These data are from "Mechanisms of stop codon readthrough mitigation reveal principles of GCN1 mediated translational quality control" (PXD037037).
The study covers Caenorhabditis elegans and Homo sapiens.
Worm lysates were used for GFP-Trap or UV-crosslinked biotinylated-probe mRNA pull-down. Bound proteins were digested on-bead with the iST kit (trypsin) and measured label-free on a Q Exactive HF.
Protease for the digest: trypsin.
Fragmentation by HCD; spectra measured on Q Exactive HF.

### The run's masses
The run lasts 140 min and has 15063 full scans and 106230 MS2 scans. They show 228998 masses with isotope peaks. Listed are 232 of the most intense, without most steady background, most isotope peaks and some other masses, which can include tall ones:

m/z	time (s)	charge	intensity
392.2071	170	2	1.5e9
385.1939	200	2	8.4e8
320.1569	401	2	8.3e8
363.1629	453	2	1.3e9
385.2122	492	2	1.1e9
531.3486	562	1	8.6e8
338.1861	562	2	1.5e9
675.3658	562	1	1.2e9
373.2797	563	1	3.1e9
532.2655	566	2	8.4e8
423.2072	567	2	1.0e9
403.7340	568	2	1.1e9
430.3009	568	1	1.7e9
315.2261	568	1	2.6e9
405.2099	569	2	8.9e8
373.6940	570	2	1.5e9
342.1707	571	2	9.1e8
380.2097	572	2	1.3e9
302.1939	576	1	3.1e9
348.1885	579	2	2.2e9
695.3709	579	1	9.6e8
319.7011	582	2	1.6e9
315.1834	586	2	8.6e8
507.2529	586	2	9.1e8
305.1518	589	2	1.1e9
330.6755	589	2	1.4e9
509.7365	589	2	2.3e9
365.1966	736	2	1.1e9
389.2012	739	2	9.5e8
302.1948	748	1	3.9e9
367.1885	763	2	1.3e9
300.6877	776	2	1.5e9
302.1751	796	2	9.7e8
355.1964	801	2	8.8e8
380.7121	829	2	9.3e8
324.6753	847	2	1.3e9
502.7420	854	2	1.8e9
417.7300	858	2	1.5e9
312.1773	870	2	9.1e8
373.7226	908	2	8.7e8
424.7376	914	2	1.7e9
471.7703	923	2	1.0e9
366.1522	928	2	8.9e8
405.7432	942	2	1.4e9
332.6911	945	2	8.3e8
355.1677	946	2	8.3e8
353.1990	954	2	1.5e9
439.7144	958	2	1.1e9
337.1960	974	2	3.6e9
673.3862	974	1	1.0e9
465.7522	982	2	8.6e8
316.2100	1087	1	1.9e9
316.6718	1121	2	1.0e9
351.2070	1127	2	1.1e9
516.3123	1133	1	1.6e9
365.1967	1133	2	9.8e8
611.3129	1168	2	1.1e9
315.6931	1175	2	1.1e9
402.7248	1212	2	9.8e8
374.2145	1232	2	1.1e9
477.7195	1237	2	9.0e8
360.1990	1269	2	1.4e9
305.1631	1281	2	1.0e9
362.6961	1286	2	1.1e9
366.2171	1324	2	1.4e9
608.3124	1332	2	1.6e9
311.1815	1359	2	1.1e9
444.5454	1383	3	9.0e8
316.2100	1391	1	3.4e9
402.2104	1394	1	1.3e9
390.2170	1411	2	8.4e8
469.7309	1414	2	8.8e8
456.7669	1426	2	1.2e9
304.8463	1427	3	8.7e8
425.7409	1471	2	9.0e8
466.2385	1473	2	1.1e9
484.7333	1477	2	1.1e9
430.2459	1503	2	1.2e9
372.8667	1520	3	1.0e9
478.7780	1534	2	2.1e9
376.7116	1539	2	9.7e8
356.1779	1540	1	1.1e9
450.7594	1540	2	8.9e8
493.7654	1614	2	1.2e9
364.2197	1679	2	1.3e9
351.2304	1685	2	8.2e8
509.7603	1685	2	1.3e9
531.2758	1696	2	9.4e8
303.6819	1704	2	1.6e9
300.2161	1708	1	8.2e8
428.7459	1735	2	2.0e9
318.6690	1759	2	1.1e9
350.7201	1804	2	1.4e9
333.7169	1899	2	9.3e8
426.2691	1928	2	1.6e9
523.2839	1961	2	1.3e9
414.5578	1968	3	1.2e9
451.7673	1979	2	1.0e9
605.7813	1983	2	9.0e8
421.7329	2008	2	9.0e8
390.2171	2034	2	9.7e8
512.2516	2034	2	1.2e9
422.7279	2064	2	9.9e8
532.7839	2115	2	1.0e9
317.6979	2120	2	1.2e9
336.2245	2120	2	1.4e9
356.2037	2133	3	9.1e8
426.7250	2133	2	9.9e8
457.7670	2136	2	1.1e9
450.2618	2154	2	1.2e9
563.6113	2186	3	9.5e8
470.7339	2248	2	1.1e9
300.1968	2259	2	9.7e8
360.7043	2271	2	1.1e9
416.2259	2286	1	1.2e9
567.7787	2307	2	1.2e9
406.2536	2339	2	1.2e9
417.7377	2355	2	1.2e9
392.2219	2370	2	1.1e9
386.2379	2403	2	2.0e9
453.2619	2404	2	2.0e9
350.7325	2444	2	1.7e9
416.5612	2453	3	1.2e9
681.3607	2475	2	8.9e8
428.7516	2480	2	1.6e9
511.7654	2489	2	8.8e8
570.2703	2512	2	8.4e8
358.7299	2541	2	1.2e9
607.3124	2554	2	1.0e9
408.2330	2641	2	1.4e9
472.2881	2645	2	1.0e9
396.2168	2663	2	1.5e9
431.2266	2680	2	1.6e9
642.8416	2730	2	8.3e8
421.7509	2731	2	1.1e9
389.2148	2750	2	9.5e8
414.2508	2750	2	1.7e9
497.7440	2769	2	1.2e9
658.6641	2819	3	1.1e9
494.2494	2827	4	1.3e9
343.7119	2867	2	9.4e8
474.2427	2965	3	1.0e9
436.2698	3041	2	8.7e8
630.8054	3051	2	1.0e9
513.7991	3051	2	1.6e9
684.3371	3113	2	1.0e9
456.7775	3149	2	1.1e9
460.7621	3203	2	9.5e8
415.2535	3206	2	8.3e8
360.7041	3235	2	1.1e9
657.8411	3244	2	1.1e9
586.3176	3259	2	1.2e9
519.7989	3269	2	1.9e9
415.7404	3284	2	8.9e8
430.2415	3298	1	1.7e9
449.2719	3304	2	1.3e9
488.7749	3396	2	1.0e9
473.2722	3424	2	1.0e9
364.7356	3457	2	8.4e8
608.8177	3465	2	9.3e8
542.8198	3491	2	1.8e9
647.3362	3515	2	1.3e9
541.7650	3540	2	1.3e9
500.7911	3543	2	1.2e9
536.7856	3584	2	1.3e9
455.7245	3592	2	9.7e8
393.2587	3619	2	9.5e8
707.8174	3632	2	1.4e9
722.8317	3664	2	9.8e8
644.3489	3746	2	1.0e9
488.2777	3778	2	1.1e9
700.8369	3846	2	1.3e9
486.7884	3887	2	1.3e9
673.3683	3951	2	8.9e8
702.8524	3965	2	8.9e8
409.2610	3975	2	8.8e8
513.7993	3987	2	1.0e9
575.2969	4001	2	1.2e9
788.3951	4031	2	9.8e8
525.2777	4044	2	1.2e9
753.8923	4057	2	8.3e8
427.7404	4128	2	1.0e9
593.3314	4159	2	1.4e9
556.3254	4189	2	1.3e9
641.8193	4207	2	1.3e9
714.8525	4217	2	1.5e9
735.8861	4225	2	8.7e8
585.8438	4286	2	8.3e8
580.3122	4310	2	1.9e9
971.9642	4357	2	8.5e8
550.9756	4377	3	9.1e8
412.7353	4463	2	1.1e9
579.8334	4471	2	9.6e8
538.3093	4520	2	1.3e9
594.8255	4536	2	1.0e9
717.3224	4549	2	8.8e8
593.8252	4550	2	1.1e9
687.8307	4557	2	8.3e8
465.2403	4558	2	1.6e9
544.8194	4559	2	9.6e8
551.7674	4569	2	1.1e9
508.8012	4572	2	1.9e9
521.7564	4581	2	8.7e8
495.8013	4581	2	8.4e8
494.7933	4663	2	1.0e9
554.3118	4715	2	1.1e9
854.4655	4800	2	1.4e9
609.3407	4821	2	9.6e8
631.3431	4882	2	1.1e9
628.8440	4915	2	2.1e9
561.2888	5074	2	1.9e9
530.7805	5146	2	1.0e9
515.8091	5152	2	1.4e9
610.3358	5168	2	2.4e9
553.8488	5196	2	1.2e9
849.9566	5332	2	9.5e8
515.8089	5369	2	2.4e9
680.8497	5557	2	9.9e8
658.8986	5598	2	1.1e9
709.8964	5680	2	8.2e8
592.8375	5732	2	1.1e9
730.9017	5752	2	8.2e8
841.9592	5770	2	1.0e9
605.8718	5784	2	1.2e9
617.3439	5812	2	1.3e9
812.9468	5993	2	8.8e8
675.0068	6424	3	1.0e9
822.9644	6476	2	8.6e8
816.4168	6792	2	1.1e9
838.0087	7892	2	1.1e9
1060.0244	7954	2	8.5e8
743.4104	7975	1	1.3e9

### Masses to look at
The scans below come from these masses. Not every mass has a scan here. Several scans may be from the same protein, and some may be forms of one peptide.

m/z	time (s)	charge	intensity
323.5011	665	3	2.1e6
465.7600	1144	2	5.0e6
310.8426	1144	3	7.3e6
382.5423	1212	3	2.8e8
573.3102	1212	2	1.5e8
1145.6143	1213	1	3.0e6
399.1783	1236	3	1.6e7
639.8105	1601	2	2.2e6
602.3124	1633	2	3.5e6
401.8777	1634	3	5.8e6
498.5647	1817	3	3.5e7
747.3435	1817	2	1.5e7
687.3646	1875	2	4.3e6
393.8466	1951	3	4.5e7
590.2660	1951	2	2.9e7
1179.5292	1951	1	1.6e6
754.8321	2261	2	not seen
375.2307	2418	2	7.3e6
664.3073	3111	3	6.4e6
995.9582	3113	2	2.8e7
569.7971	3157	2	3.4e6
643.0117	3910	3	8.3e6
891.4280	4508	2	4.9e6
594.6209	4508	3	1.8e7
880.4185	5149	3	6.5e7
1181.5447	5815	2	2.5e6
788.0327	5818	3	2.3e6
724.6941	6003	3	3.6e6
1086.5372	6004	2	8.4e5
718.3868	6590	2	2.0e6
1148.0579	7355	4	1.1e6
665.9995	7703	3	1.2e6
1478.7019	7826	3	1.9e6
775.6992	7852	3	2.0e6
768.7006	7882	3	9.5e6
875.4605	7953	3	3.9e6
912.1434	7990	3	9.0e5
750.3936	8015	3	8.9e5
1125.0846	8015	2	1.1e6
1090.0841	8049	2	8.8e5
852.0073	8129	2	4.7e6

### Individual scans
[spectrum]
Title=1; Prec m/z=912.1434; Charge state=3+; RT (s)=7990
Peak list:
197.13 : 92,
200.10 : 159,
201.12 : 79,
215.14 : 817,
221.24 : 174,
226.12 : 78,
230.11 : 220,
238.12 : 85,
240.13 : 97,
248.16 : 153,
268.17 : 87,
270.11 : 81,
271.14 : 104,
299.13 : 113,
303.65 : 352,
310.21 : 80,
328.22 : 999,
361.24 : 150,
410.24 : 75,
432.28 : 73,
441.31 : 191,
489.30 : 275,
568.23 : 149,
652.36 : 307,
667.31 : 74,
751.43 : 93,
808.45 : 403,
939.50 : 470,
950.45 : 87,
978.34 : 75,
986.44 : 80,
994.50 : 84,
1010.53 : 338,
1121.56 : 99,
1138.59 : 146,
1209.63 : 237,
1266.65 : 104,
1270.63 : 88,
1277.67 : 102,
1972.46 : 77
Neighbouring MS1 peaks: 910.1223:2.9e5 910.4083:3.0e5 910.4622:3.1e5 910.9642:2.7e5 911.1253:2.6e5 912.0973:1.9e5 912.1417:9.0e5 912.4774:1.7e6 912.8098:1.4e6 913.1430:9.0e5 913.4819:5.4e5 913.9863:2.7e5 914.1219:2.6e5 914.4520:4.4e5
Labelled peaks: 248.16: y(2); 361.24: y(3); 432.28: y(4); 489.30: y(5); 652.36: y(6); 751.43: y(7); 808.45: y(8); 939.50: y(9); 1010.53: y(10); 1138.59: y(11); 1209.63: y(12); 215.14: b(2); 328.22: b(3); 441.31: b(4); 1121.56: y(11)-NH3; 197.13: b(2)-H2O; 310.21: b(3)-H2O; 1277.67: b(13)-H2O; 200.10: int AQ; 201.12: int VT; 270.11: int PGD; 271.14: int AQA; 299.13: int PSN
Peptide: TILLPSNPGDVTSMVAQAMGVYGALTK
Certainty: firm, 99%

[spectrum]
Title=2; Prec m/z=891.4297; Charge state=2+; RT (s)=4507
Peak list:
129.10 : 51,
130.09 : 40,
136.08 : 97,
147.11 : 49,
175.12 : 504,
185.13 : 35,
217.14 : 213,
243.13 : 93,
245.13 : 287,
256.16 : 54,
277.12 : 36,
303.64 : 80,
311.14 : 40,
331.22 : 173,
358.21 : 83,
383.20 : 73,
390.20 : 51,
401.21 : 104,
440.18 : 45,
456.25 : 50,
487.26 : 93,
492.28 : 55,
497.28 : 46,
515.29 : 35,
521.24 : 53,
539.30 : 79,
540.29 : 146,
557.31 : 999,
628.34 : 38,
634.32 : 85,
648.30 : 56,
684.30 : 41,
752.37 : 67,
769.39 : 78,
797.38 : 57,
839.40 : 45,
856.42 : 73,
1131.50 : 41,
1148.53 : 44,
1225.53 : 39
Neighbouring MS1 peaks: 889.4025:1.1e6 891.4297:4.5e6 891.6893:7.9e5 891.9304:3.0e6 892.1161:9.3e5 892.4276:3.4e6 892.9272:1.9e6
Labelled peaks: 175.12: y(1); 331.22: y(2); 557.31: y(4); 769.39: y(6); 856.42: y(7); 1148.53: y(9); 648.30: y(10) 2+; 245.13: b(2); 358.21: b(3); 487.26: b(4); 634.32: b(5); 797.38: b(6); 1225.53: b(10); 539.30: y(4)-H2O; 540.29: y(4)-NH3; 752.37: y(6)-NH3; 839.40: y(7)-NH3; 1131.50: y(9)-NH3; 217.14: a(2); 243.13: int IE; 277.12: int EF; 311.14: int FY; 383.20: int PER; 390.20: int IEF; 440.18: int EFY; 136.08: imm. Y
Peptide: MLIEFYESPDPERR
Certainty: firm, 99%

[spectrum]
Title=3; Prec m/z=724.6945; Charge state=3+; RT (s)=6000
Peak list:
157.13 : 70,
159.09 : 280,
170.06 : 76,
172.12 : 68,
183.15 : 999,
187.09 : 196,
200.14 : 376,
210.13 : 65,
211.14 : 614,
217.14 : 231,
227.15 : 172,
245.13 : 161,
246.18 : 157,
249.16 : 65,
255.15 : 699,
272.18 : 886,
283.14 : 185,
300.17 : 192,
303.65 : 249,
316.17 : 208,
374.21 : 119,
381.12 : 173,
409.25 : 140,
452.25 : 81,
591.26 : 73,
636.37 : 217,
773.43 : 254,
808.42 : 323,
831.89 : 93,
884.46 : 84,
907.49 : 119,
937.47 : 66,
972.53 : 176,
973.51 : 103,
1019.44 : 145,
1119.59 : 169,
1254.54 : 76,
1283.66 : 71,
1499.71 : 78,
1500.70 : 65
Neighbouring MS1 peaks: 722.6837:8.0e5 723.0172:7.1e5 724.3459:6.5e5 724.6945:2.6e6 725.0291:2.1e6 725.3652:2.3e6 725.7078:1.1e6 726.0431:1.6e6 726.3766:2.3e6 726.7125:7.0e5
Labelled peaks: 246.18: y(2); 409.25: y(3); 636.37: y(6); 773.43: y(7); 972.53: y(9); 1119.59: y(10); 1499.71: y(13); 831.89: y(14) 2+; 300.17: b(2); 884.46: y(8)-NH3; 272.18: a(2); 374.21: int PLY; 381.12: int YGC[+57.0215]; 159.09: imm. W
Peptide: WLPLYGC[+57.0215]YFAQHGGIYVK
Certainty: firm, 99%

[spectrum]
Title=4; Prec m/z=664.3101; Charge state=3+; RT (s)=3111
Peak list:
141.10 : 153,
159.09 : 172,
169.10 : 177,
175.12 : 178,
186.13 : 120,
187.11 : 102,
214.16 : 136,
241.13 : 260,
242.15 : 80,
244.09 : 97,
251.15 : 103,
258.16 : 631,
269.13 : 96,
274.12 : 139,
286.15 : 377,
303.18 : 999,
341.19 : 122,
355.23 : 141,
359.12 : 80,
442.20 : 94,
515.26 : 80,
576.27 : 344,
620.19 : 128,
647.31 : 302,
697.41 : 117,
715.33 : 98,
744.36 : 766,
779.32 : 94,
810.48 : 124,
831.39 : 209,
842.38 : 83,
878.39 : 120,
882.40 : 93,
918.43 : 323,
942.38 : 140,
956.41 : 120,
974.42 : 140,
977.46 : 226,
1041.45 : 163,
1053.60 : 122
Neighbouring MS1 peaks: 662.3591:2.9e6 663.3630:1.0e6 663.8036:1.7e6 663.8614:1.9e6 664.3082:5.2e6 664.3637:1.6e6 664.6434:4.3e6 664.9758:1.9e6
Labelled peaks: 175.12: y(1); 303.18: y(2); 576.27: y(5); 647.31: y(6); 744.36: y(7); 831.39: y(8); 918.43: y(9); 242.15: b(2); 355.23: b(3); 515.26: b(4); 974.42: b(8); 286.15: y(2)-NH3; 956.41: b(8)-H2O; 214.16: a(2); 141.10: int PA-CO; 169.10: int PA; 187.11: int VS; 244.09: int NE; 274.12: int LC[+57.0215]; 359.12: int NED
Peptide: QLLC[+57.0215]TNEDVSSPASADQR
Certainty: firm, 99%

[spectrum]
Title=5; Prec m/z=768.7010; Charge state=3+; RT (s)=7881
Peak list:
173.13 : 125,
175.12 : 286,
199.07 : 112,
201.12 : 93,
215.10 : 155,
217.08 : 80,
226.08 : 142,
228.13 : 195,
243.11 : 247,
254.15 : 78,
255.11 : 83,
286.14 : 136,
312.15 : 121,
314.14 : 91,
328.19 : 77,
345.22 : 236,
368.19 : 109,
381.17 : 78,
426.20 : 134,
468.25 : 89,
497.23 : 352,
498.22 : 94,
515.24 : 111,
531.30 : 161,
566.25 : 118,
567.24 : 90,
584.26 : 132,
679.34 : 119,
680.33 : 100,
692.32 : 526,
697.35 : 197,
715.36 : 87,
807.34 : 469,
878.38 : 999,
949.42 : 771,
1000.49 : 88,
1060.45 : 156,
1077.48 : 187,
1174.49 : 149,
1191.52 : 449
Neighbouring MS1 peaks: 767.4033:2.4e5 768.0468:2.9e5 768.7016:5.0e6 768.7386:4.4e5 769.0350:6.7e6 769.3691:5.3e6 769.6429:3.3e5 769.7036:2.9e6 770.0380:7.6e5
Labelled peaks: nothing assigned
Peptide: unassigned

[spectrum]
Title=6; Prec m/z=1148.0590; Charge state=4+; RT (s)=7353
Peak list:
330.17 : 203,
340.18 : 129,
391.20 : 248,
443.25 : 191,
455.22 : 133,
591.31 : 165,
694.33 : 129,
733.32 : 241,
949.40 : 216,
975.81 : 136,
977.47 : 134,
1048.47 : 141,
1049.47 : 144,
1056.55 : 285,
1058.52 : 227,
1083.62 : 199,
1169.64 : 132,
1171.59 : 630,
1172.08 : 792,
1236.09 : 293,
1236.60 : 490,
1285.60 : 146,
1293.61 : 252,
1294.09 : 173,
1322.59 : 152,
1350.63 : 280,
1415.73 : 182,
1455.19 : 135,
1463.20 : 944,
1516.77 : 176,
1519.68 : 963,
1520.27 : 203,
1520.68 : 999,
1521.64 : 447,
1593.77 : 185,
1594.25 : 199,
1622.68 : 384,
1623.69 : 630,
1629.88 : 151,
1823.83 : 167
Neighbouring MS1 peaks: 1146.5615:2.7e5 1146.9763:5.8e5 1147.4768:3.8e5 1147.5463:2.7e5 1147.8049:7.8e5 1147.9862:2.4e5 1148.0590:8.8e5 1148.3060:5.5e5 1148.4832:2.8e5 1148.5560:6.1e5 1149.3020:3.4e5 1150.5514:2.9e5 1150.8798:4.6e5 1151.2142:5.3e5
Labelled peaks: 1058.52: y(17) 2+; 1171.59: y(19) 2+; 1236.09: y(20) 2+; 1293.61: y(21) 2+; 1463.20: y(24) 2+; 975.81: y(24) 3+; 330.17: b(3); 443.25: b(4); 1285.60: b(13)-H2O; 340.18: int LPE; 391.20: int SGVF; 455.22: int PELD; 1236.60: y(20) 2+ isotope
Peptide: TDLLLDSESQGSGVFLPELDEPEYC[+57.0215]NAQNTALWELHALRR selected as M+2
Certainty: tentative, 60%

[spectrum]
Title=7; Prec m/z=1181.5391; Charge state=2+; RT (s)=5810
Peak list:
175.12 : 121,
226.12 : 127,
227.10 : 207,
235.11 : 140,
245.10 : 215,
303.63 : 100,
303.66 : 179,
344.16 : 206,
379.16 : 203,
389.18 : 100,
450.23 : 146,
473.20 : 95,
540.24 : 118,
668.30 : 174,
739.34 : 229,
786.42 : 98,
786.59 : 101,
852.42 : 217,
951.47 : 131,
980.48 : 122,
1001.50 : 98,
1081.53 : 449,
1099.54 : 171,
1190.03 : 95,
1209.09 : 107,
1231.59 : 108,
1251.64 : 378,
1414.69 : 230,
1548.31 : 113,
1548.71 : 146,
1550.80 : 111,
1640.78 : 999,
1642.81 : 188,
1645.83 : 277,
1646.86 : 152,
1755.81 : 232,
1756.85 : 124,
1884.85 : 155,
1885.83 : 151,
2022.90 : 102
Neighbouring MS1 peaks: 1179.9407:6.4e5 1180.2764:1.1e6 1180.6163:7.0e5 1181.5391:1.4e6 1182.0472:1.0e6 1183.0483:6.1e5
Labelled peaks: 175.12: y(1); 540.24: y(4); 668.30: y(5); 739.34: y(6); 852.42: y(7); 980.48: y(8); 1081.53: y(9); 1251.64: y(11); 1414.69: y(12); 1640.78: y(14); 1755.81: y(15); 1884.85: y(16); 379.16: b(4); 227.10: int PE; 235.11: int YA
Peptide: ASYGVEDPEYAVTQLAQTTM[+31.9898]R
Certainty: good, 85%

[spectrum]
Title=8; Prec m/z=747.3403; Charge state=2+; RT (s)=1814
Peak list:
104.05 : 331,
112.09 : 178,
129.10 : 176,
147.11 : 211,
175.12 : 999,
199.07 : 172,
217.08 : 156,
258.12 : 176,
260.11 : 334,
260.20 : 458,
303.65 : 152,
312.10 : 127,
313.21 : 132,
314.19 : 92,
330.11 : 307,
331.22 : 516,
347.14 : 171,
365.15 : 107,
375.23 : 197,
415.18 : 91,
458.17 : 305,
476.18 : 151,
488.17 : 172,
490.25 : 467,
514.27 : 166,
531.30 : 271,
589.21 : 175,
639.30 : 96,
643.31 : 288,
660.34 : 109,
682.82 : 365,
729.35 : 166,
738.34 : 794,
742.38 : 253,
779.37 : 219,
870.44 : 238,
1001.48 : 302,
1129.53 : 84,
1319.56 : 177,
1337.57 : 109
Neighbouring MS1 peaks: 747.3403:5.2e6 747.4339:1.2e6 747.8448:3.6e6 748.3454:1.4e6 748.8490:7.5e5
Labelled peaks: 175.12: y(1); 331.22: y(2); 531.30: y(4); 660.34: y(5); 639.30: y(10) 2+; 682.82: y(11) 2+; 217.08: b(2); 476.18: b(4); 1319.56: b(11); 313.21: y(2)-H2O; 314.19: y(2)-NH3; 514.27: y(4)-NH3; 643.31: y(5)-NH3; 742.38: y(6)-NH3; 870.44: y(7)-NH3; 1001.48: y(8)-NH3; 1129.53: y(9)-NH3; 199.07: b(2)-H2O; 330.11: b(3)-H2O; 458.17: b(4)-H2O; 589.21: b(5)-H2O; 738.34: precursor-H2O 2+; 260.11: int MQ; 347.14: int SMQ; 104.05: imm. M; 112.09: imm. R-NH3
Peptide: ESMQMQVEAERR
Certainty: firm, 99%

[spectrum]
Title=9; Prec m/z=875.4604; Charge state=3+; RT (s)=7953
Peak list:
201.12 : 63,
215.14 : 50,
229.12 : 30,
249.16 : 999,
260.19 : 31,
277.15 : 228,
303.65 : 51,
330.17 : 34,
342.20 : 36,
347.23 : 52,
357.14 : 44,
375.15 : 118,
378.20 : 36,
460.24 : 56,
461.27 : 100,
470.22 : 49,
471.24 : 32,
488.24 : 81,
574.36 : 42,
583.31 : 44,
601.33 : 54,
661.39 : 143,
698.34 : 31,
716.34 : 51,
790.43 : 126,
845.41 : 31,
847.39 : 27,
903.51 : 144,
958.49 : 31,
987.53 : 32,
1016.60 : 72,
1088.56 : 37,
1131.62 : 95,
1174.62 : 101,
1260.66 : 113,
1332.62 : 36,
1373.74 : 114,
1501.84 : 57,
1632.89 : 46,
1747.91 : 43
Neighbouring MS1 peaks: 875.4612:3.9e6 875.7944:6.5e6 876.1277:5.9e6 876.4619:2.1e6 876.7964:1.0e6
Labelled peaks: 260.19: y(2); 347.23: y(3); 461.27: y(4); 574.36: y(5); 661.39: y(6); 790.43: y(7); 903.51: y(8); 1016.60: y(9); 1131.62: y(10); 1260.66: y(11); 1373.74: y(12); 1501.84: y(13); 1632.89: y(14); 1747.91: y(15); 1174.62: y(21) 2+; 277.15: b(2); 378.20: b(3); 249.16: a(2); 201.12: int SI; 215.14: int IT; 229.12: int DI; 330.17: int TDI; 342.20: int DIL; 375.15: int TGTD
Peptide: YITGTDILDMKLEDILESINSIK
Certainty: firm, 99%

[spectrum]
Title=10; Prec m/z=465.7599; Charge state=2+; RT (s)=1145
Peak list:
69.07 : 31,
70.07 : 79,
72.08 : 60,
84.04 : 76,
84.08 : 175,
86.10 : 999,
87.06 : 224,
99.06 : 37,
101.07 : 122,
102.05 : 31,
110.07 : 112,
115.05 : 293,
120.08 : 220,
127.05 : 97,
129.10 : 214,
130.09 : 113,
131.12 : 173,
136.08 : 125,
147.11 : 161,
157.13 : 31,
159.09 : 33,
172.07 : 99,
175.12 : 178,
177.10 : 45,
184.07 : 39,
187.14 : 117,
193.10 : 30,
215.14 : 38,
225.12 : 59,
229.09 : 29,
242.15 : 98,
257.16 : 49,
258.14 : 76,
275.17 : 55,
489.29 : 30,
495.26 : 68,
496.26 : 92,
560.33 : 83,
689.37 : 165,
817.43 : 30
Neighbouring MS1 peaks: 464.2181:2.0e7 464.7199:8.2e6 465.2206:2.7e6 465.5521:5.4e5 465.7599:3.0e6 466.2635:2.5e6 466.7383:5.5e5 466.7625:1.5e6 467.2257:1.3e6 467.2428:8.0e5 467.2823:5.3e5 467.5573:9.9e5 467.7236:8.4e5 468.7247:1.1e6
Labelled peaks: 175.12: y(1); 489.29: y(3); 560.33: y(4); 689.37: y(5); 817.43: y(6); 242.15: b(2); 225.12: b(2)-NH3; 84.04: imm. E-H2O; 84.08: imm. K-NH3; 86.10: imm. L/I; 101.07: imm. Q; 102.05: imm. E; 159.09: imm. W
Peptide: IQEAWKR
Certainty: firm, 99%

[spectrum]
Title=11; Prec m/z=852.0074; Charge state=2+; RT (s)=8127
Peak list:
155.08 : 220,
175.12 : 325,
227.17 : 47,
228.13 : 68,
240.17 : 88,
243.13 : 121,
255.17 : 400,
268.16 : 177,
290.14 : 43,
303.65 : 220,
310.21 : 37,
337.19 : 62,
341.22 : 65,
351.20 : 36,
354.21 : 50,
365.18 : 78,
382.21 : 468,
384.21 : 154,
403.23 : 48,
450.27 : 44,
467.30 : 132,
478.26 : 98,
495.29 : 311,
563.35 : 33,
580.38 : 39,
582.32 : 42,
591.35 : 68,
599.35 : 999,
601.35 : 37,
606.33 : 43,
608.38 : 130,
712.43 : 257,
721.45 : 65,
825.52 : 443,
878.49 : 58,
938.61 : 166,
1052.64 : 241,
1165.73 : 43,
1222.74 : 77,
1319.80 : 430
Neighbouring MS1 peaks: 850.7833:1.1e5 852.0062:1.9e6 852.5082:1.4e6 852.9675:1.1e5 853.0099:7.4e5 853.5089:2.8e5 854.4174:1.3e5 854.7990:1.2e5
Labelled peaks: 175.12: y(1); 290.14: y(2); 403.23: y(3); 599.35: y(5); 712.43: y(6); 825.52: y(7); 938.61: y(8); 1052.64: y(9); 1165.73: y(10); 1222.74: y(11); 1319.80: y(12); 255.17: b(2); 384.21: b(3); 878.49: b(8); 582.32: y(5)-NH3; 227.17: a(2); 155.08: int PG; 228.13: int LN; 243.13: int LE; 268.16: int PGL; 310.21: int IPV; 341.22: int LNI; 382.21: int PGLN; 495.29: int PGLNI
Peptide: [+27.9949]-ILEPGLNILIPVLDR
Certainty: good, 85%

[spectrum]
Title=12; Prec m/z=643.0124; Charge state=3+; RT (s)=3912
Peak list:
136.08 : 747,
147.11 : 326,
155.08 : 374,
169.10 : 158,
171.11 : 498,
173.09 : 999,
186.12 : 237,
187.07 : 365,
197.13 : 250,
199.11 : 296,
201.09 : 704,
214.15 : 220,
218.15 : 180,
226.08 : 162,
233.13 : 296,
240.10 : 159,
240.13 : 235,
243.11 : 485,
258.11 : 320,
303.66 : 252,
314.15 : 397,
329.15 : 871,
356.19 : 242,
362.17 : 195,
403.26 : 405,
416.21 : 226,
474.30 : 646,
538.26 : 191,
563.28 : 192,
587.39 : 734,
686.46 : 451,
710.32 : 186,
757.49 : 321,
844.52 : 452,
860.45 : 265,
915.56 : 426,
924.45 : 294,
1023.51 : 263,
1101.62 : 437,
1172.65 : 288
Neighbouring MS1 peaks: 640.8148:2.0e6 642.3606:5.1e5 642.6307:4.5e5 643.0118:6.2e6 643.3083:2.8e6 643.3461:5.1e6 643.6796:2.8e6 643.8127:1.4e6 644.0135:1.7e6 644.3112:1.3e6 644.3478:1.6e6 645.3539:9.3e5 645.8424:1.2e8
Labelled peaks: 147.11: y(1); 218.15: y(2); 403.26: y(3); 474.30: y(4); 587.39: y(5); 686.46: y(6); 757.49: y(7); 844.52: y(8); 915.56: y(9); 1101.62: y(11); 1172.65: y(12); 201.09: b(2); 329.15: b(3); 538.26: b(5)-H2O; 173.09: a(2); 171.11: int AV; 187.07: int GE; 240.10: int EQ-H2O; 243.11: int NQ; 258.11: int EQ; 314.15: int NQA; 356.19: int QIN
Peptide: AEQINQAAGEASAVLAK[+57.0215]AK
Certainty: good, 90%

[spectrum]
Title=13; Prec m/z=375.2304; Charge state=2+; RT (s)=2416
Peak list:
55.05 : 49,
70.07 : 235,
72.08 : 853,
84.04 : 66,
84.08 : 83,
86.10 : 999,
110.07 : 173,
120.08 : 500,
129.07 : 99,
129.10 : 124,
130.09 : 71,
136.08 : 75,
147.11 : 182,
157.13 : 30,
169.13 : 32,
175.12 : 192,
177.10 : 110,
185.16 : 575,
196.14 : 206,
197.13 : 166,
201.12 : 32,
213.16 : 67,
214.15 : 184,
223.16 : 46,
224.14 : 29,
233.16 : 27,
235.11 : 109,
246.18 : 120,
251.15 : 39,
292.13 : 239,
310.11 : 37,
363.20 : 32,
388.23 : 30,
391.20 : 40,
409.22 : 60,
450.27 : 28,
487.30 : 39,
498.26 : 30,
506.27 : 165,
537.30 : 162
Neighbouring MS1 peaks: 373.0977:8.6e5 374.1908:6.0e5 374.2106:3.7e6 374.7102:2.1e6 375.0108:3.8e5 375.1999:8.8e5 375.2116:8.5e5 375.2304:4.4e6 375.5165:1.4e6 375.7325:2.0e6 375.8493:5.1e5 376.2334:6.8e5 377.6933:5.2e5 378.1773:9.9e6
Labelled peaks: 147.11: y(1); 246.18: y(2); 450.27: y(4); 537.30: y(5); 213.16: b(2); 129.10: y(1)-H2O; 130.09: y(1)-NH3; 185.16: a(2); 201.12: int IS; 292.13: int SGF; 391.20: int SGFV; 72.08: imm. V; 84.08: imm. K-NH3; 86.10: imm. L/I; 120.08: imm. F
Peptide: VISGFVK
Certainty: good, 95%

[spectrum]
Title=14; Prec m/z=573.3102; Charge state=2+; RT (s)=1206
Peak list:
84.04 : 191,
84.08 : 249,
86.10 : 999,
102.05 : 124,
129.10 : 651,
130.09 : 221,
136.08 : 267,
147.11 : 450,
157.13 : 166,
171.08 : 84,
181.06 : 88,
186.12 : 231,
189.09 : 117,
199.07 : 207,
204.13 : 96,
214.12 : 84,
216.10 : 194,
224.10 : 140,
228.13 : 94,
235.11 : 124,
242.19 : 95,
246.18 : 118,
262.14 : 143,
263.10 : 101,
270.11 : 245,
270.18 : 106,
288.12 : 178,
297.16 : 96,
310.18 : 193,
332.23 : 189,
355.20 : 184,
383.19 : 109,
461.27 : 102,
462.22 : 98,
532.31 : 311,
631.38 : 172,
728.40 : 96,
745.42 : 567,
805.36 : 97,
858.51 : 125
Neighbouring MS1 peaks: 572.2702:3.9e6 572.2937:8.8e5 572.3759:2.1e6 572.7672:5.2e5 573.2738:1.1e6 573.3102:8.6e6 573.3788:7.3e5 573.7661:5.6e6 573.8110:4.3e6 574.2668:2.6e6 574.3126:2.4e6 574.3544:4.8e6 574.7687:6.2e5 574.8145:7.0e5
Labelled peaks: 147.11: y(1); 332.23: y(3); 461.27: y(4); 532.31: y(5); 631.38: y(6); 745.42: y(7); 858.51: y(8); 288.12: b(3); 129.10: y(1)-H2O; 130.09: y(1)-NH3; 728.40: y(7)-NH3; 199.07: b(2)-H2O; 270.11: b(3)-H2O; 383.19: b(4)-H2O; 102.05: a(1); 189.09: a(2); 186.12: int GK; 214.12: int NV; 228.13: int IN; 84.04: imm. E-H2O; 84.08: imm. K-NH3; 86.10: imm. L/I
Peptide: ESAINVAEGKK
Certainty: firm, 99%

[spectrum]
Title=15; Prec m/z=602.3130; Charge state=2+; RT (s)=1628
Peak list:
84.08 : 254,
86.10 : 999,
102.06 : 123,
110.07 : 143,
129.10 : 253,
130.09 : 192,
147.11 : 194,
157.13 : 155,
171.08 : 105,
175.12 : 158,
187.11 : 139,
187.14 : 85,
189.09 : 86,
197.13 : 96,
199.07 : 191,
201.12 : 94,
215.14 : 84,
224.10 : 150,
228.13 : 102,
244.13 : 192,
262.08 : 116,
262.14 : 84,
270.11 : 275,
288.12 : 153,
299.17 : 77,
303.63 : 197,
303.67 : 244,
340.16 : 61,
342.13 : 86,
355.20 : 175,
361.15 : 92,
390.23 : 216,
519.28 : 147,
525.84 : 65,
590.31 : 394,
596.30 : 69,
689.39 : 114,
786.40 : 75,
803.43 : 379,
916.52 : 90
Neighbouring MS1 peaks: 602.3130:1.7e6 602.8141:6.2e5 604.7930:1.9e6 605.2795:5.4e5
Compared with scan 14, this peptide measures about 58.01 Da heavier. Recurring here: scan 14's b(3) and y(1). Shifted by that mass: scan 14's y(3) to 390.23, y(4) to 519.28, y(5) to 590.31, y(6) to 689.39, y(7) to 803.43.
Labelled peaks: 147.11: y(1); 390.23: y(3); 519.28: y(4); 590.31: y(5); 689.39: y(6); 803.43: y(7); 916.52: y(8); 288.12: b(3); 129.10: y(1)-H2O; 130.09: y(1)-NH3; 786.40: y(7)-NH3; 199.07: b(2)-H2O; 270.11: b(3)-H2O; 596.30: b(6)-H2O; 102.06: a(1); 189.09: a(2); 228.13: int IN; 244.13: int GK[+58.0055]; 299.17: int AIN; 84.08: imm. K-NH3; 86.10: imm. L/I
Peptide: ESAINVAEGK[+58.0055]K
Certainty: fair, 75%

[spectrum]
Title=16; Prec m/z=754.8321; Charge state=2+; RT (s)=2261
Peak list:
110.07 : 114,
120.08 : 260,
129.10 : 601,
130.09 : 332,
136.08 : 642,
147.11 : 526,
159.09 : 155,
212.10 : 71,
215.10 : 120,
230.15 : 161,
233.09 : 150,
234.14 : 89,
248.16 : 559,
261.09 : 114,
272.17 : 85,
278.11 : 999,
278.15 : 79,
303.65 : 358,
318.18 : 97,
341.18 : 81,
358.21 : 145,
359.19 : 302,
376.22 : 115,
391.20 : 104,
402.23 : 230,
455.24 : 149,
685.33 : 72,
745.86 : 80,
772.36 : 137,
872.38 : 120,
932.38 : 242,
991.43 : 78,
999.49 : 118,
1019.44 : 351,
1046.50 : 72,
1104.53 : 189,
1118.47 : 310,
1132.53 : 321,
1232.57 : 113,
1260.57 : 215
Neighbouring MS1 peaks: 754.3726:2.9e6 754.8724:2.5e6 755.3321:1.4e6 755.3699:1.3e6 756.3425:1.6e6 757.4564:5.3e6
Labelled peaks: 147.11: y(1); 318.18: y(3); 455.24: y(4); 685.33: y(6); 772.36: y(7); 932.38: y(8); 1118.47: y(9); 278.11: b(2); 391.20: b(3); 129.10: y(1)-H2O; 130.09: y(1)-NH3; 261.09: b(2)-NH3; 110.07: imm. H; 136.08: imm. Y; 159.09: imm. W
Peptide: YNIWC[+57.0215]STEHGNK
Certainty: firm, 99%

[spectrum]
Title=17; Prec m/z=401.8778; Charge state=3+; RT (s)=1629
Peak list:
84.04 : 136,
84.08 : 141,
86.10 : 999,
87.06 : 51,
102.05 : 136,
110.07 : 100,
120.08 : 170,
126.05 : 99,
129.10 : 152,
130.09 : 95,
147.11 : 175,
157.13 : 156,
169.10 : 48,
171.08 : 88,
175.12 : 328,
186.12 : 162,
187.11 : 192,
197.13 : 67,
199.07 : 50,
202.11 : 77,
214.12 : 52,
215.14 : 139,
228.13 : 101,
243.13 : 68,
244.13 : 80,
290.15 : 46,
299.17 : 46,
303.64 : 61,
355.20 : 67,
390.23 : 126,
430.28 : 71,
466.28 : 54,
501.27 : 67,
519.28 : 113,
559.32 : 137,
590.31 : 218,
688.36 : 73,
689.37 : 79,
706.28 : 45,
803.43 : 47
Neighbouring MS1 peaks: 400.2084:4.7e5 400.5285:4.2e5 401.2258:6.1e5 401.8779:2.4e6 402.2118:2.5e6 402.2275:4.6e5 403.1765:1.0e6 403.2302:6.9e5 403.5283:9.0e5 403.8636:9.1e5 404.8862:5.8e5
Against scan 14, the neutral mass is about 58.01 Da heavier. The peaks in common include scan 14's y(1). Shifted by that mass: scan 14's y(3) to 390.23, y(4) to 519.28, y(5) to 590.31, y(7) to 803.43.
Labelled peaks: 147.11: y(1); 390.23: y(3); 519.28: y(4); 590.31: y(5); 803.43: y(7); 129.10: y(1)-H2O; 130.09: y(1)-NH3; 187.11: y(3)-NH3 2+; 199.07: b(2)-H2O; 102.05: a(1); 186.12: int NV-CO; 214.12: int NV; 228.13: int IN; 244.13: int GK[+58.0055]; 299.17: int AIN; 84.04: imm. E-H2O; 84.08: imm. K-NH3; 86.10: imm. L/I; 87.06: imm. N
Peptide: ESAINVAEGK[+58.0055]K
Certainty: fair, 75%

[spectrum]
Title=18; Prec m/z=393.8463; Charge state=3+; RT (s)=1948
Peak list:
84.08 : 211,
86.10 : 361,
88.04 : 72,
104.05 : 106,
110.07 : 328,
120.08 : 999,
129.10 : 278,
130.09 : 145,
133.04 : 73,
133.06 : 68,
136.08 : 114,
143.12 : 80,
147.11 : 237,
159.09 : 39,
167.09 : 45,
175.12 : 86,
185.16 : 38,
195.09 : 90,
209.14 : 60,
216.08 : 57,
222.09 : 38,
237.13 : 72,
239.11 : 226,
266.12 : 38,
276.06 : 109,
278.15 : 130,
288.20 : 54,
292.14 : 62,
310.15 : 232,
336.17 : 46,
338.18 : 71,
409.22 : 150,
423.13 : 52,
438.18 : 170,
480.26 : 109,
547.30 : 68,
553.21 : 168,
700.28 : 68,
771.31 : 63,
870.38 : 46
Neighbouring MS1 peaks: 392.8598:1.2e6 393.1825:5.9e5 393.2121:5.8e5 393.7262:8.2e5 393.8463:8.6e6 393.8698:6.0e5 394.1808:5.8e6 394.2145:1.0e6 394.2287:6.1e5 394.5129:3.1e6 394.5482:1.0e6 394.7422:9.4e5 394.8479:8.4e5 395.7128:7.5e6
Labelled peaks: 147.11: y(1); 278.15: y(2); 438.18: y(3); 553.21: y(4); 700.28: y(5); 771.31: y(6); 870.38: y(7); 310.15: b(3); 409.22: b(4); 480.26: b(5); 129.10: y(1)-H2O; 130.09: y(1)-NH3; 292.14: b(3)-H2O; 209.14: int HV-CO; 237.13: int HV; 239.11: int TH; 276.06: int DC[+57.0215]; 338.18: int THV; 423.13: int FDC[+57.0215]; 84.08: imm. K-NH3; 88.04: imm. D; 104.05: imm. M; 110.07: imm. H; 120.08: imm. F; 133.04: imm. C(cam)
Peptide: ATHVAFDC[+57.0215]MK
Certainty: firm, 99%

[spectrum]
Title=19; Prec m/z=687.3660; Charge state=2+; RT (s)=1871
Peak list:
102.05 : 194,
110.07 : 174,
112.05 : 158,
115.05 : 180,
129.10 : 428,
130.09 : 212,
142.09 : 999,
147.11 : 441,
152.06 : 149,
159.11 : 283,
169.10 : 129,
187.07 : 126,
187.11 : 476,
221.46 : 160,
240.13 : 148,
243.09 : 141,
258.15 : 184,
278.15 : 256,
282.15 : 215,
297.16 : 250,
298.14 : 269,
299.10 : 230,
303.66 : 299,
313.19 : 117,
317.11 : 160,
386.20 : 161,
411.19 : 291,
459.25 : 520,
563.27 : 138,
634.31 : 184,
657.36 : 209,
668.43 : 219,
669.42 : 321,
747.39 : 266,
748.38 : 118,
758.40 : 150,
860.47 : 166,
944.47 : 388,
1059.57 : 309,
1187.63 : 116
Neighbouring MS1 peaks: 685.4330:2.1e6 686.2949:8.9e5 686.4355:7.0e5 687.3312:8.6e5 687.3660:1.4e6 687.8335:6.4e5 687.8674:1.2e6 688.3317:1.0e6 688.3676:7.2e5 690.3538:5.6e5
Labelled peaks: 147.11: y(1); 563.27: y(5); 634.31: y(6); 747.39: y(7); 860.47: y(8); 1059.57: y(10); 1187.63: y(11); 386.20: b(3); 129.10: y(1)-H2O; 130.09: y(1)-NH3; 258.15: y(2)-H2O; 297.16: b(2)-H2O; 298.14: b(2)-NH3; 159.11: a(1); 313.19: int AQI; 102.05: imm. E
Peptide: K[+58.0055]QAQILASEAEK
Certainty: fair, 75%

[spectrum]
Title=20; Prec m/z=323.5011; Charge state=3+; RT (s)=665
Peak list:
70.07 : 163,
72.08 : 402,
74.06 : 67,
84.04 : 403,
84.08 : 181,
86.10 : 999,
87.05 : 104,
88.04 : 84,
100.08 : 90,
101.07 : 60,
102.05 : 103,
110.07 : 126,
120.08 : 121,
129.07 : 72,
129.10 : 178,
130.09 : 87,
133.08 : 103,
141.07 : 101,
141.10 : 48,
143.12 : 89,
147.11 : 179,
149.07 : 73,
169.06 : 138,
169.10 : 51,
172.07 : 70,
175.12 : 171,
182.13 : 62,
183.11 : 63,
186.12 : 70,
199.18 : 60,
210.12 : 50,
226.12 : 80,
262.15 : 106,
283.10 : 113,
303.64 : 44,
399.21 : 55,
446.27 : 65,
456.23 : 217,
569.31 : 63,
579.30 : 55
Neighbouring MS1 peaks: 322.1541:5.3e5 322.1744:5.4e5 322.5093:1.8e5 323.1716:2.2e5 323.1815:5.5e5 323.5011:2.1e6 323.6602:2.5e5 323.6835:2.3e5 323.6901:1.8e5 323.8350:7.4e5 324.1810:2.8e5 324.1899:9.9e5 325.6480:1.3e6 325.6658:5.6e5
Labelled peaks: 175.12: y(1); 262.15: y(2); 399.21: y(3); 456.23: y(4); 569.31: y(5); 169.06: b(2)-H2O; 283.10: b(3)-H2O; 102.05: a(1); 172.07: int GN; 72.08: imm. V; 84.04: imm. E-H2O; 86.10: imm. L/I; 87.05: imm. N; 110.07: imm. H
Peptide: EGNVLGHSR
Certainty: firm, 99%

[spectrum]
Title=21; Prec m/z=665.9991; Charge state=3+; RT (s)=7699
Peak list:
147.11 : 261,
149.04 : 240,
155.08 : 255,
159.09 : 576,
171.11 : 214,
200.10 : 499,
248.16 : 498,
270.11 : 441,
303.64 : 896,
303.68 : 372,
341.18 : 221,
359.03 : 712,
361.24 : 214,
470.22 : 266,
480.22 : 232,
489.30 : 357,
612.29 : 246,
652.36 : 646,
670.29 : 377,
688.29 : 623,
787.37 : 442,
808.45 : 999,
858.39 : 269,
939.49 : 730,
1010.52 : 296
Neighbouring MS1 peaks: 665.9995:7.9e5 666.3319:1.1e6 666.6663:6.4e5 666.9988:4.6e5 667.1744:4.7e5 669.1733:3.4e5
Against scan 1, this peptide measures about 738.43 Da lighter. Recurring here: scan 1's y(2), y(3), y(5), y(6), y(8), y(9) and y(10).
Labelled peaks: 147.11: y(1); 248.16: y(2); 361.24: y(3); 489.30: y(5); 652.36: y(6); 808.45: y(8); 939.49: y(9); 1010.52: y(10); 155.08: b(2); 270.11: b(3); 470.22: b(5); 688.29: b(7); 787.37: b(8); 858.39: b(9); 670.29: b(7)-H2O; 171.11: int VA; 200.10: int AQ
Peptide: PGDVTSMVAQAMGVYGALTK
Certainty: firm, 99%

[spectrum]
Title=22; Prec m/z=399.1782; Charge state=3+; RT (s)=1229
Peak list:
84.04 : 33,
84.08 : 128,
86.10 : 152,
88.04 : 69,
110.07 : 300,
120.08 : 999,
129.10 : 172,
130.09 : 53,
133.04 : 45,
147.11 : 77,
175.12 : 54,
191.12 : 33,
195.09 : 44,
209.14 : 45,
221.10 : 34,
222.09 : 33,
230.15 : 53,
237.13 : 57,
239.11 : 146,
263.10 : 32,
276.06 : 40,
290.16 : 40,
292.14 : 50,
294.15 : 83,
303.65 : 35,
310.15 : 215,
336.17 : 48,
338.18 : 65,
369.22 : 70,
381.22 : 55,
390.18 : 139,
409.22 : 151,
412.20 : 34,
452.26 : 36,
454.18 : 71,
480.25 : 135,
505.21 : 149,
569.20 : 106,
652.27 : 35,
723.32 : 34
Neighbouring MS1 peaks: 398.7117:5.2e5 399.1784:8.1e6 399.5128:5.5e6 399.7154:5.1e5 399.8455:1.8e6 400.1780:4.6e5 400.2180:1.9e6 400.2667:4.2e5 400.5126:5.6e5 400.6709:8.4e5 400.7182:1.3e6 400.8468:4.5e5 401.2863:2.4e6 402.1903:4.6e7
Relative to scan 18, the neutral mass is about 16.00 Da heavier. Recurring here: scan 18's b(3), b(4), b(5) and y(1). Shifted by that mass: scan 18's y(2) to 294.15, y(3) to 454.18, y(4) to 569.20.
Labelled peaks: 147.11: y(1); 294.15: y(2); 454.18: y(3); 569.20: y(4); 310.15: b(3); 409.22: b(4); 480.25: b(5); 129.10: y(1)-H2O; 130.09: y(1)-NH3; 230.15: y(2)-CH4SO; 390.18: y(3)-CH4SO; 505.21: y(4)-CH4SO; 652.27: y(5)-CH4SO; 292.14: b(3)-H2O; 381.22: a(4); 452.26: a(5); 209.14: int HV-CO; 221.10: int TH-H2O; 237.13: int HV; 239.11: int TH; 263.10: int FD; 276.06: int DC[+57.0215]; 338.18: int THV; 84.08: imm. K-NH3; 88.04: imm. D; 110.07: imm. H; 120.08: imm. F; 133.04: imm. C(cam)
Peptide: ATHVAFDC[+57.0215]M[+15.9949]K
Certainty: firm, 99%

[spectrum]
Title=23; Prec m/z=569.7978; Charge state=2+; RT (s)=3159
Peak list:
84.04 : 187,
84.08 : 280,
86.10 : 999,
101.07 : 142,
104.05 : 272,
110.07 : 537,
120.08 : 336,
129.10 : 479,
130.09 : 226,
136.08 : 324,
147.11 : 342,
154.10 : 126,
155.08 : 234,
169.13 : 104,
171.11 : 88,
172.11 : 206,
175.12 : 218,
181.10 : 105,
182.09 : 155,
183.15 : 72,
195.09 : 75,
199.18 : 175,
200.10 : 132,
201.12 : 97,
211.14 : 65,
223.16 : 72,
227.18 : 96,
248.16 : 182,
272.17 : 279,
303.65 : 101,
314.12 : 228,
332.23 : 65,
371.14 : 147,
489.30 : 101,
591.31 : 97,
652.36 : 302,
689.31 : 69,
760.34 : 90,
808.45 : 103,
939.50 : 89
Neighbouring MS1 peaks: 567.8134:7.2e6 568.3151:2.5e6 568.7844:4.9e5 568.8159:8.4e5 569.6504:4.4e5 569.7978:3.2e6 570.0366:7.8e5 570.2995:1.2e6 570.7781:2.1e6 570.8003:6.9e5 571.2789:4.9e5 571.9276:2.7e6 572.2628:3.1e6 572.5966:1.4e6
Against scan 21, the neutral mass is about 857.39 Da lighter. The peaks in common include scan 21's y(1), y(2), y(5), y(6), y(8) and y(9).
Labelled peaks: 147.11: y(1); 248.16: y(2); 489.30: y(5); 652.36: y(6); 808.45: y(8); 939.50: y(9); 200.10: b(2); 129.10: y(1)-H2O; 130.09: y(1)-NH3; 182.09: b(2)-H2O; 314.12: b(3)-NH3; 371.14: b(4)-NH3; 689.31: b(7)-H2O; 760.34: b(8)-H2O; 101.07: a(1); 172.11: a(2); 84.04: imm. Q-NH3; 84.08: imm. K-NH3; 86.10: imm. L/I; 104.05: imm. M; 136.08: imm. Y
Peptide: QAMGVYGALTK
Certainty: firm, 99%

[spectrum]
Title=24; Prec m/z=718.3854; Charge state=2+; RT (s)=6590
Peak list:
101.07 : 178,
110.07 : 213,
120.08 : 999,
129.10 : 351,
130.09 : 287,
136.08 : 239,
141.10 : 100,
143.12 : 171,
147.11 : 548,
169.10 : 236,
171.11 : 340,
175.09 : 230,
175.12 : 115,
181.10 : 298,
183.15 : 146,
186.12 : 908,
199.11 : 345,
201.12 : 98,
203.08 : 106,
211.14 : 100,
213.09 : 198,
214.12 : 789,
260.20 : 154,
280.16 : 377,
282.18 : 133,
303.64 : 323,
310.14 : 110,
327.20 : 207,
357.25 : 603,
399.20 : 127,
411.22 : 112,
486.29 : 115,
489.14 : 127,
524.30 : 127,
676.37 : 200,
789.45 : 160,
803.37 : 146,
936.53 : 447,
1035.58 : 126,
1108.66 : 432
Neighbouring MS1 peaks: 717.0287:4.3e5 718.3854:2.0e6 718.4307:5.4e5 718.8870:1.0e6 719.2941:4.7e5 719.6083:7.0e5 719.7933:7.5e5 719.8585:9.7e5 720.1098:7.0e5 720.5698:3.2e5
Labelled peaks: 147.11: y(1); 260.20: y(2); 357.25: y(3); 676.37: y(6); 789.45: y(7); 936.53: y(8); 1035.58: y(9); 203.08: b(2); 129.10: y(1)-H2O; 130.09: y(1)-NH3; 175.09: a(2); 120.08: imm. F
Peptide: MAPTVFLSMTPLK
Certainty: firm, 99%

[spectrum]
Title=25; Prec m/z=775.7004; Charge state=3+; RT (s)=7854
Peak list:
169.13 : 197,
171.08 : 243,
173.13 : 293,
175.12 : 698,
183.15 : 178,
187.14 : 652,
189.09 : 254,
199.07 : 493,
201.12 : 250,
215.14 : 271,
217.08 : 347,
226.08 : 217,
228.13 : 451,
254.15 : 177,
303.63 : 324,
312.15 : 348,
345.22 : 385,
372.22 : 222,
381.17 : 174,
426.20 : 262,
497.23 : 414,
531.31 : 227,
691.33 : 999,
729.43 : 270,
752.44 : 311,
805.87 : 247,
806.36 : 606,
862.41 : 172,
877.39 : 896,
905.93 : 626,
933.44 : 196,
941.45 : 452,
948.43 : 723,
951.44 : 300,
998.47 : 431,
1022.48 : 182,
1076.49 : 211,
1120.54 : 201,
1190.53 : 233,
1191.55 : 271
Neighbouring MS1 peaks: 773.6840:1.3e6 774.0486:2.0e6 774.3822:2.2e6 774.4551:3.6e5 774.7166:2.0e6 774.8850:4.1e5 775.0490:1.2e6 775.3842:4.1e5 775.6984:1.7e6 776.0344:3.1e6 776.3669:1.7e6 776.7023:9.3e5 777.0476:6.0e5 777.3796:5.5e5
Labelled peaks: 175.12: y(1); 345.22: y(3); 531.31: y(4); 691.33: y(5); 806.36: y(6); 877.39: y(7); 948.43: y(8); 1076.49: y(9); 1190.53: y(10); 805.87: y(14) 2+; 862.41: y(15) 2+; 905.93: y(16) 2+; 941.45: y(17) 2+; 998.47: y(18) 2+; 217.08: b(2); 951.44: b(9); 1022.48: b(10); 199.07: b(2)-H2O; 312.15: b(3)-H2O; 426.20: b(4)-H2O; 497.23: b(5)-H2O; 933.44: b(9)-H2O; 189.09: a(2); 173.13: int SL-CO; 201.12: int SL; 228.13: int LN
Peptide: ESLNASIVDAINQAADC[+57.0215]WGIR and a sodium ion in place of a proton (+21.982 Da), position not fixed by the fragments
Certainty: good, 90%

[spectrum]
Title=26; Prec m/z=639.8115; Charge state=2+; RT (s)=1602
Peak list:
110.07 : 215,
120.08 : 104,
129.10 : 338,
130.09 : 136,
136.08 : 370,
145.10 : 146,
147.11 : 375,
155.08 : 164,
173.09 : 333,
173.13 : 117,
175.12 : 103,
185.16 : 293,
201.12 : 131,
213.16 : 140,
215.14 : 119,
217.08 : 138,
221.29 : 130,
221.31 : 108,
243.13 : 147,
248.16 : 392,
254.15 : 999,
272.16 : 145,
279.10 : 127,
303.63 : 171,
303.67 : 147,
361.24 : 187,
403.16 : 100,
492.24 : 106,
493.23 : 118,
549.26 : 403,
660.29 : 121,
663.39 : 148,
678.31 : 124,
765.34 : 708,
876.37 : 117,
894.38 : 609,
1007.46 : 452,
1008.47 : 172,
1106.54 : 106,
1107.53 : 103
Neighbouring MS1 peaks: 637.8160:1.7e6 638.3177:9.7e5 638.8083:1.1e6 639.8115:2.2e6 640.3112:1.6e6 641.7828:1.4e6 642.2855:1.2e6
Labelled peaks: 492.24: y(4); 549.26: y(5); 678.31: y(6); 765.34: y(7); 894.38: y(8); 1007.46: y(9); 173.09: b(2); 272.16: b(3); 217.08: y(2)-H2O; 660.29: y(6)-H2O; 876.37: y(8)-H2O; 155.08: b(2)-H2O; 254.15: b(3)-H2O; 145.10: a(2); 173.13: int TV-CO; 185.16: int VL-CO; 201.12: int TV; 213.16: int VL; 215.14: int LE-CO; 243.13: int LE
Peptide: ATVLESEGTRES
Certainty: firm, 99%

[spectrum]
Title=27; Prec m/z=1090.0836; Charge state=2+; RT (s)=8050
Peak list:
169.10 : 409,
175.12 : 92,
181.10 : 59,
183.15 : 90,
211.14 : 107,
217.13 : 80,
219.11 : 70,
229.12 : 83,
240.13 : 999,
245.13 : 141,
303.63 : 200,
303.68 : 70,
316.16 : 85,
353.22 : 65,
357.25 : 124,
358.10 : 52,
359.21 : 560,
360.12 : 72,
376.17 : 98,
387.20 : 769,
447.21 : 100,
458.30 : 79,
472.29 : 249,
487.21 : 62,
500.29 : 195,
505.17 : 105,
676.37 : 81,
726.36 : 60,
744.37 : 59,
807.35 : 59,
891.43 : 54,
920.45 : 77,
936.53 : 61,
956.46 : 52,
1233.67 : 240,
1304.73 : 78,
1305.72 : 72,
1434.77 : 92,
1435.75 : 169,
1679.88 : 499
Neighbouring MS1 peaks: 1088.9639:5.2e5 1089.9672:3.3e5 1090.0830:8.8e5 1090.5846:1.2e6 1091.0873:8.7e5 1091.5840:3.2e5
Against scan 24, the neutral mass is about 743.40 Da heavier. Recurring here: scan 24's y(3), y(6) and y(8).
Labelled peaks: 357.25: y(3); 458.30: y(4); 676.37: y(6); 936.53: y(8); 1233.67: y(11); 1304.73: y(12); 1435.75: y(13); 1679.88: y(15); 169.10: b(2); 240.13: b(3); 387.20: b(4); 500.29: b(5); 359.21: a(4); 472.29: a(5); 183.15: int LP-CO; 211.14: int LP; 217.13: int PF-CO; 219.11: int AF; 245.13: int PF; 376.17: int PFM; 447.21: int PFMA
Peptide: PAAFLPFMAPTVFLSMTPLK
Certainty: firm, 99%

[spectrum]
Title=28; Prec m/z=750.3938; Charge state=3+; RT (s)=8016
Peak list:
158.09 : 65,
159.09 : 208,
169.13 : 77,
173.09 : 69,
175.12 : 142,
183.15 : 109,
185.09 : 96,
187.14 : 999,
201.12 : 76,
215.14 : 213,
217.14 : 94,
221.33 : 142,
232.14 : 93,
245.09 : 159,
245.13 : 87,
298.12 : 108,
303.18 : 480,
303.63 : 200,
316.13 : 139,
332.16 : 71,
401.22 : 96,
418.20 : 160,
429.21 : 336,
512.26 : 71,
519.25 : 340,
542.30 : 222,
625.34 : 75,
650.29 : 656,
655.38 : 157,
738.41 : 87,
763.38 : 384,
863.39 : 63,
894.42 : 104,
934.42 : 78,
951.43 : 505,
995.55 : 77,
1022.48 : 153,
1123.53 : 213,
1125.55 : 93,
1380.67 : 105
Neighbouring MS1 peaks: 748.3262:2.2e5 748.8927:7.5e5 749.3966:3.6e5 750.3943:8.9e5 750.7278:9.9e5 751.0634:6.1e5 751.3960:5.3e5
Labelled peaks: 175.12: y(1); 232.14: y(2); 303.18: y(3); 418.20: y(4); 519.25: y(5); 650.29: y(6); 763.38: y(7); 894.42: y(8); 951.43: y(9); 1022.48: y(10); 1123.53: y(11); 1380.67: y(14); 215.14: b(2); 158.09: y(1)-NH3; 934.42: y(9)-NH3; 512.26: b(5)-H2O; 625.34: b(6)-H2O; 738.41: b(7)-H2O; 995.55: b(10)-H2O; 187.14: a(2); 173.09: int TA; 185.09: int PS; 201.12: int LS; 298.12: int PSM-H2O; 316.13: int PSM; 332.16: int SML; 429.21: int LPSM; 542.30: int PSMLI; 655.38: int PSMLIL
Peptide: TLPSMLILSGLTAGMLMTDAGR
Certainty: firm, 99%

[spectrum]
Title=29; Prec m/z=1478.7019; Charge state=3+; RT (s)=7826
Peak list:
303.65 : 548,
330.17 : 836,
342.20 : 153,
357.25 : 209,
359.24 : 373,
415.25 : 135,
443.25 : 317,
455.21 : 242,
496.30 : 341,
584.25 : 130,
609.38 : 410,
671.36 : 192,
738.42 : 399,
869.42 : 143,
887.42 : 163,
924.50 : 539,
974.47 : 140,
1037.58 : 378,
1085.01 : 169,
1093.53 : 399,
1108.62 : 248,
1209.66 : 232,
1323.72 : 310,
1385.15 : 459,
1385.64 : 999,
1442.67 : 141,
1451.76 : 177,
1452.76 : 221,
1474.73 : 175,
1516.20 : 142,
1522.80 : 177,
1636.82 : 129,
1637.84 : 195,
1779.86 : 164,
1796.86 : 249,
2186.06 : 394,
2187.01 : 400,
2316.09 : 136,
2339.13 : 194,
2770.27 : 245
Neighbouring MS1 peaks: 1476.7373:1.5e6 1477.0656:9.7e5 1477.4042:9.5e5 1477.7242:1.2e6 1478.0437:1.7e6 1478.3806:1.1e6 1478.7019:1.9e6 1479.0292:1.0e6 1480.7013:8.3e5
Labelled peaks: 359.24: y(3); 496.30: y(4); 609.38: y(5); 738.42: y(6); 924.50: y(7); 1037.58: y(8); 1108.62: y(9); 1209.66: y(10); 1323.72: y(11); 1451.76: y(12); 1522.80: y(13); 1637.84: y(14); 2187.01: y(18); 2316.09: y(19); 2770.27: y(23); 1385.64: y(23) 2+; 330.17: b(3); 443.25: b(4); 671.36: b(6); 887.42: b(8); 974.47: b(9); 1779.86: y(15)-H2O; 1085.01: y(18)-H2O 2+; 869.42: b(8)-H2O; 415.25: a(4); 342.20: int DLL; 455.21: int PELD; 584.25: int PELDE; 1452.76: y(12) isotope
Peptide: TDLLLDSESQGSGVFLPELDEPEYC[+57.0215]N[+0.9840]AQNTALWELHALR selected as M+2
Certainty: speculative, 35%
Next best: TDLLLDSESQGSGVFLPELDEPEYC[+57.0215]NAQNTALWELHALR selected as M+3 [speculative, 30%]; TDLLLDSESQ[+0.9840]GSGVFLPELDEPEYC[+57.0215]NAQNTALWELHALR selected as M+2 [speculative, 25%]
A deamidated peptide is hard to tell from a heavier isotope of the unmodified one.

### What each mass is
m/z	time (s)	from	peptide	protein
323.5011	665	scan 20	EGNVLGHSR	SFXN4
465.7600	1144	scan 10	IQEAWKR	SFXN4
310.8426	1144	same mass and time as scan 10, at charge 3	IQEAWKR	SFXN4
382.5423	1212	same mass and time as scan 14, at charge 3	ESAINVAEGKK	STOML2
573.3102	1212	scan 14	ESAINVAEGKK	STOML2
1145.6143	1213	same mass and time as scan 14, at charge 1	ESAINVAEGKK	STOML2
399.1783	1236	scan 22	ATHVAFDC[+57.0215]M[+15.9949]K	AGPAT5
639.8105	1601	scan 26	ATVLESEGTRES	STOML2
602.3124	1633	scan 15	ESAINVAEGK[+58.0055]K (uncertain)	STOML2, if the peptide is right
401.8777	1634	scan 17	ESAINVAEGK[+58.0055]K (uncertain)	STOML2, if the peptide is right
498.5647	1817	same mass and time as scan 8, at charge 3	ESMQMQVEAERR	STOML2
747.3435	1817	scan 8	ESMQMQVEAERR	STOML2
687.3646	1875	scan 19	K[+58.0055]QAQILASEAEK (uncertain)	STOML2, if the peptide is right
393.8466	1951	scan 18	ATHVAFDC[+57.0215]MK	AGPAT5
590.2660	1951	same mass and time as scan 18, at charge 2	ATHVAFDC[+57.0215]MK	AGPAT5
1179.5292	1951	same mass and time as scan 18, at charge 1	ATHVAFDC[+57.0215]MK	AGPAT5
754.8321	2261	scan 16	YNIWC[+57.0215]STEHGNK	YTHDF2
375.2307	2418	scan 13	VISGFVK	NOC3L
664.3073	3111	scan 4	QLLC[+57.0215]TNEDVSSPASADQR	SFXN4
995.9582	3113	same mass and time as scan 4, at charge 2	QLLC[+57.0215]TNEDVSSPASADQR	SFXN4
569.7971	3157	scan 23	QAMGVYGALTK	STOML2
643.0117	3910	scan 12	AEQINQAAGEASAVLAK[+57.0215]AK	STOML2
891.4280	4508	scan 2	MLIEFYESPDPERR	AGPAT5
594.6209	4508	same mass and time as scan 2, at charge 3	MLIEFYESPDPERR	AGPAT5
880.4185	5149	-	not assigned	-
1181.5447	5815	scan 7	ASYGVEDPEYAVTQLAQTTM[+31.9898]R	STOML2
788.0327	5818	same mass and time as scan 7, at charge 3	ASYGVEDPEYAVTQLAQTTM[+31.9898]R	STOML2
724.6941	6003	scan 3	WLPLYGC[+57.0215]YFAQHGGIYVK	AGPAT5
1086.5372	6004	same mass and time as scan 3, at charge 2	WLPLYGC[+57.0215]YFAQHGGIYVK	AGPAT5
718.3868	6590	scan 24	MAPTVFLSMTPLK	SFXN4
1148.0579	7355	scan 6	TDLLLDSESQGSGVFLPELDEPEYC[+57.0215]NAQNTALWELHALRR selected as M+2 (uncertain)	NOC3L, if the peptide is right
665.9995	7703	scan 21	PGDVTSMVAQAMGVYGALTK	STOML2
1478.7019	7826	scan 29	TDLLLDSESQGSGVFLPELDEPEYC[+57.0215]N[+0.9840]AQNTALWELHALR selected as M+2 (uncertain)	NOC3L
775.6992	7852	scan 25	ESLNASIVDAINQAADC[+57.0215]WGIR + a sodium ion in place of a proton (+21.982 Da) (site open)	STOML2
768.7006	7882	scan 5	not assigned	-
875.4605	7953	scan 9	YITGTDILDMKLEDILESINSIK	TMED5
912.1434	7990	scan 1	TILLPSNPGDVTSMVAQAMGVYGALTK	STOML2
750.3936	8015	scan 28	TLPSMLILSGLTAGMLMTDAGR	AGPAT5
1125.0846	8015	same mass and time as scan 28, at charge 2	TLPSMLILSGLTAGMLMTDAGR	AGPAT5
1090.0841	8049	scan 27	PAAFLPFMAPTVFLSMTPLK	SFXN4
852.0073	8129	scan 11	[+27.9949]-ILEPGLNILIPVLDR	STOML2

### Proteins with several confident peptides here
- Scans 1, 7, 8, 11, 12, 14, 21, 23, 25 and 26: 10 peptides of Stomatin-like protein 2, mitochondrial (STOML2, Q9UJZ1, Homo sapiens). These scans cover residues 58-72, 115-135, 151-171, 188-199, 202-222, 234-252 and 295-321 of its 356 residues. Scans 15, 17 and 19 may belong here too.
- Scans 2, 3, 18, 22 and 28: 4 peptides of 1-acyl-sn-glycerol-3-phosphate acyltransferase epsilon (AGPAT5, Q9NUQ2, Homo sapiens). These scans cover residues 125-142, 210-219, 291-304 and 321-342 of its 364 residues.
- Scans 4, 10, 20, 24 and 27: 5 peptides of Sideroflexin-4 (SFXN4, Q6P4A7, Homo sapiens). These scans cover residues 67-91, 110-129 and 231-239 of its 337 residues.
- Scans 13 and 29: 2 peptides of Nucleolar complex protein 3 homolog (NOC3L, Q8WTT2, Homo sapiens). These scans cover residues 404-410 and 659-697 of its 800 residues. Scan 6 may belong here too.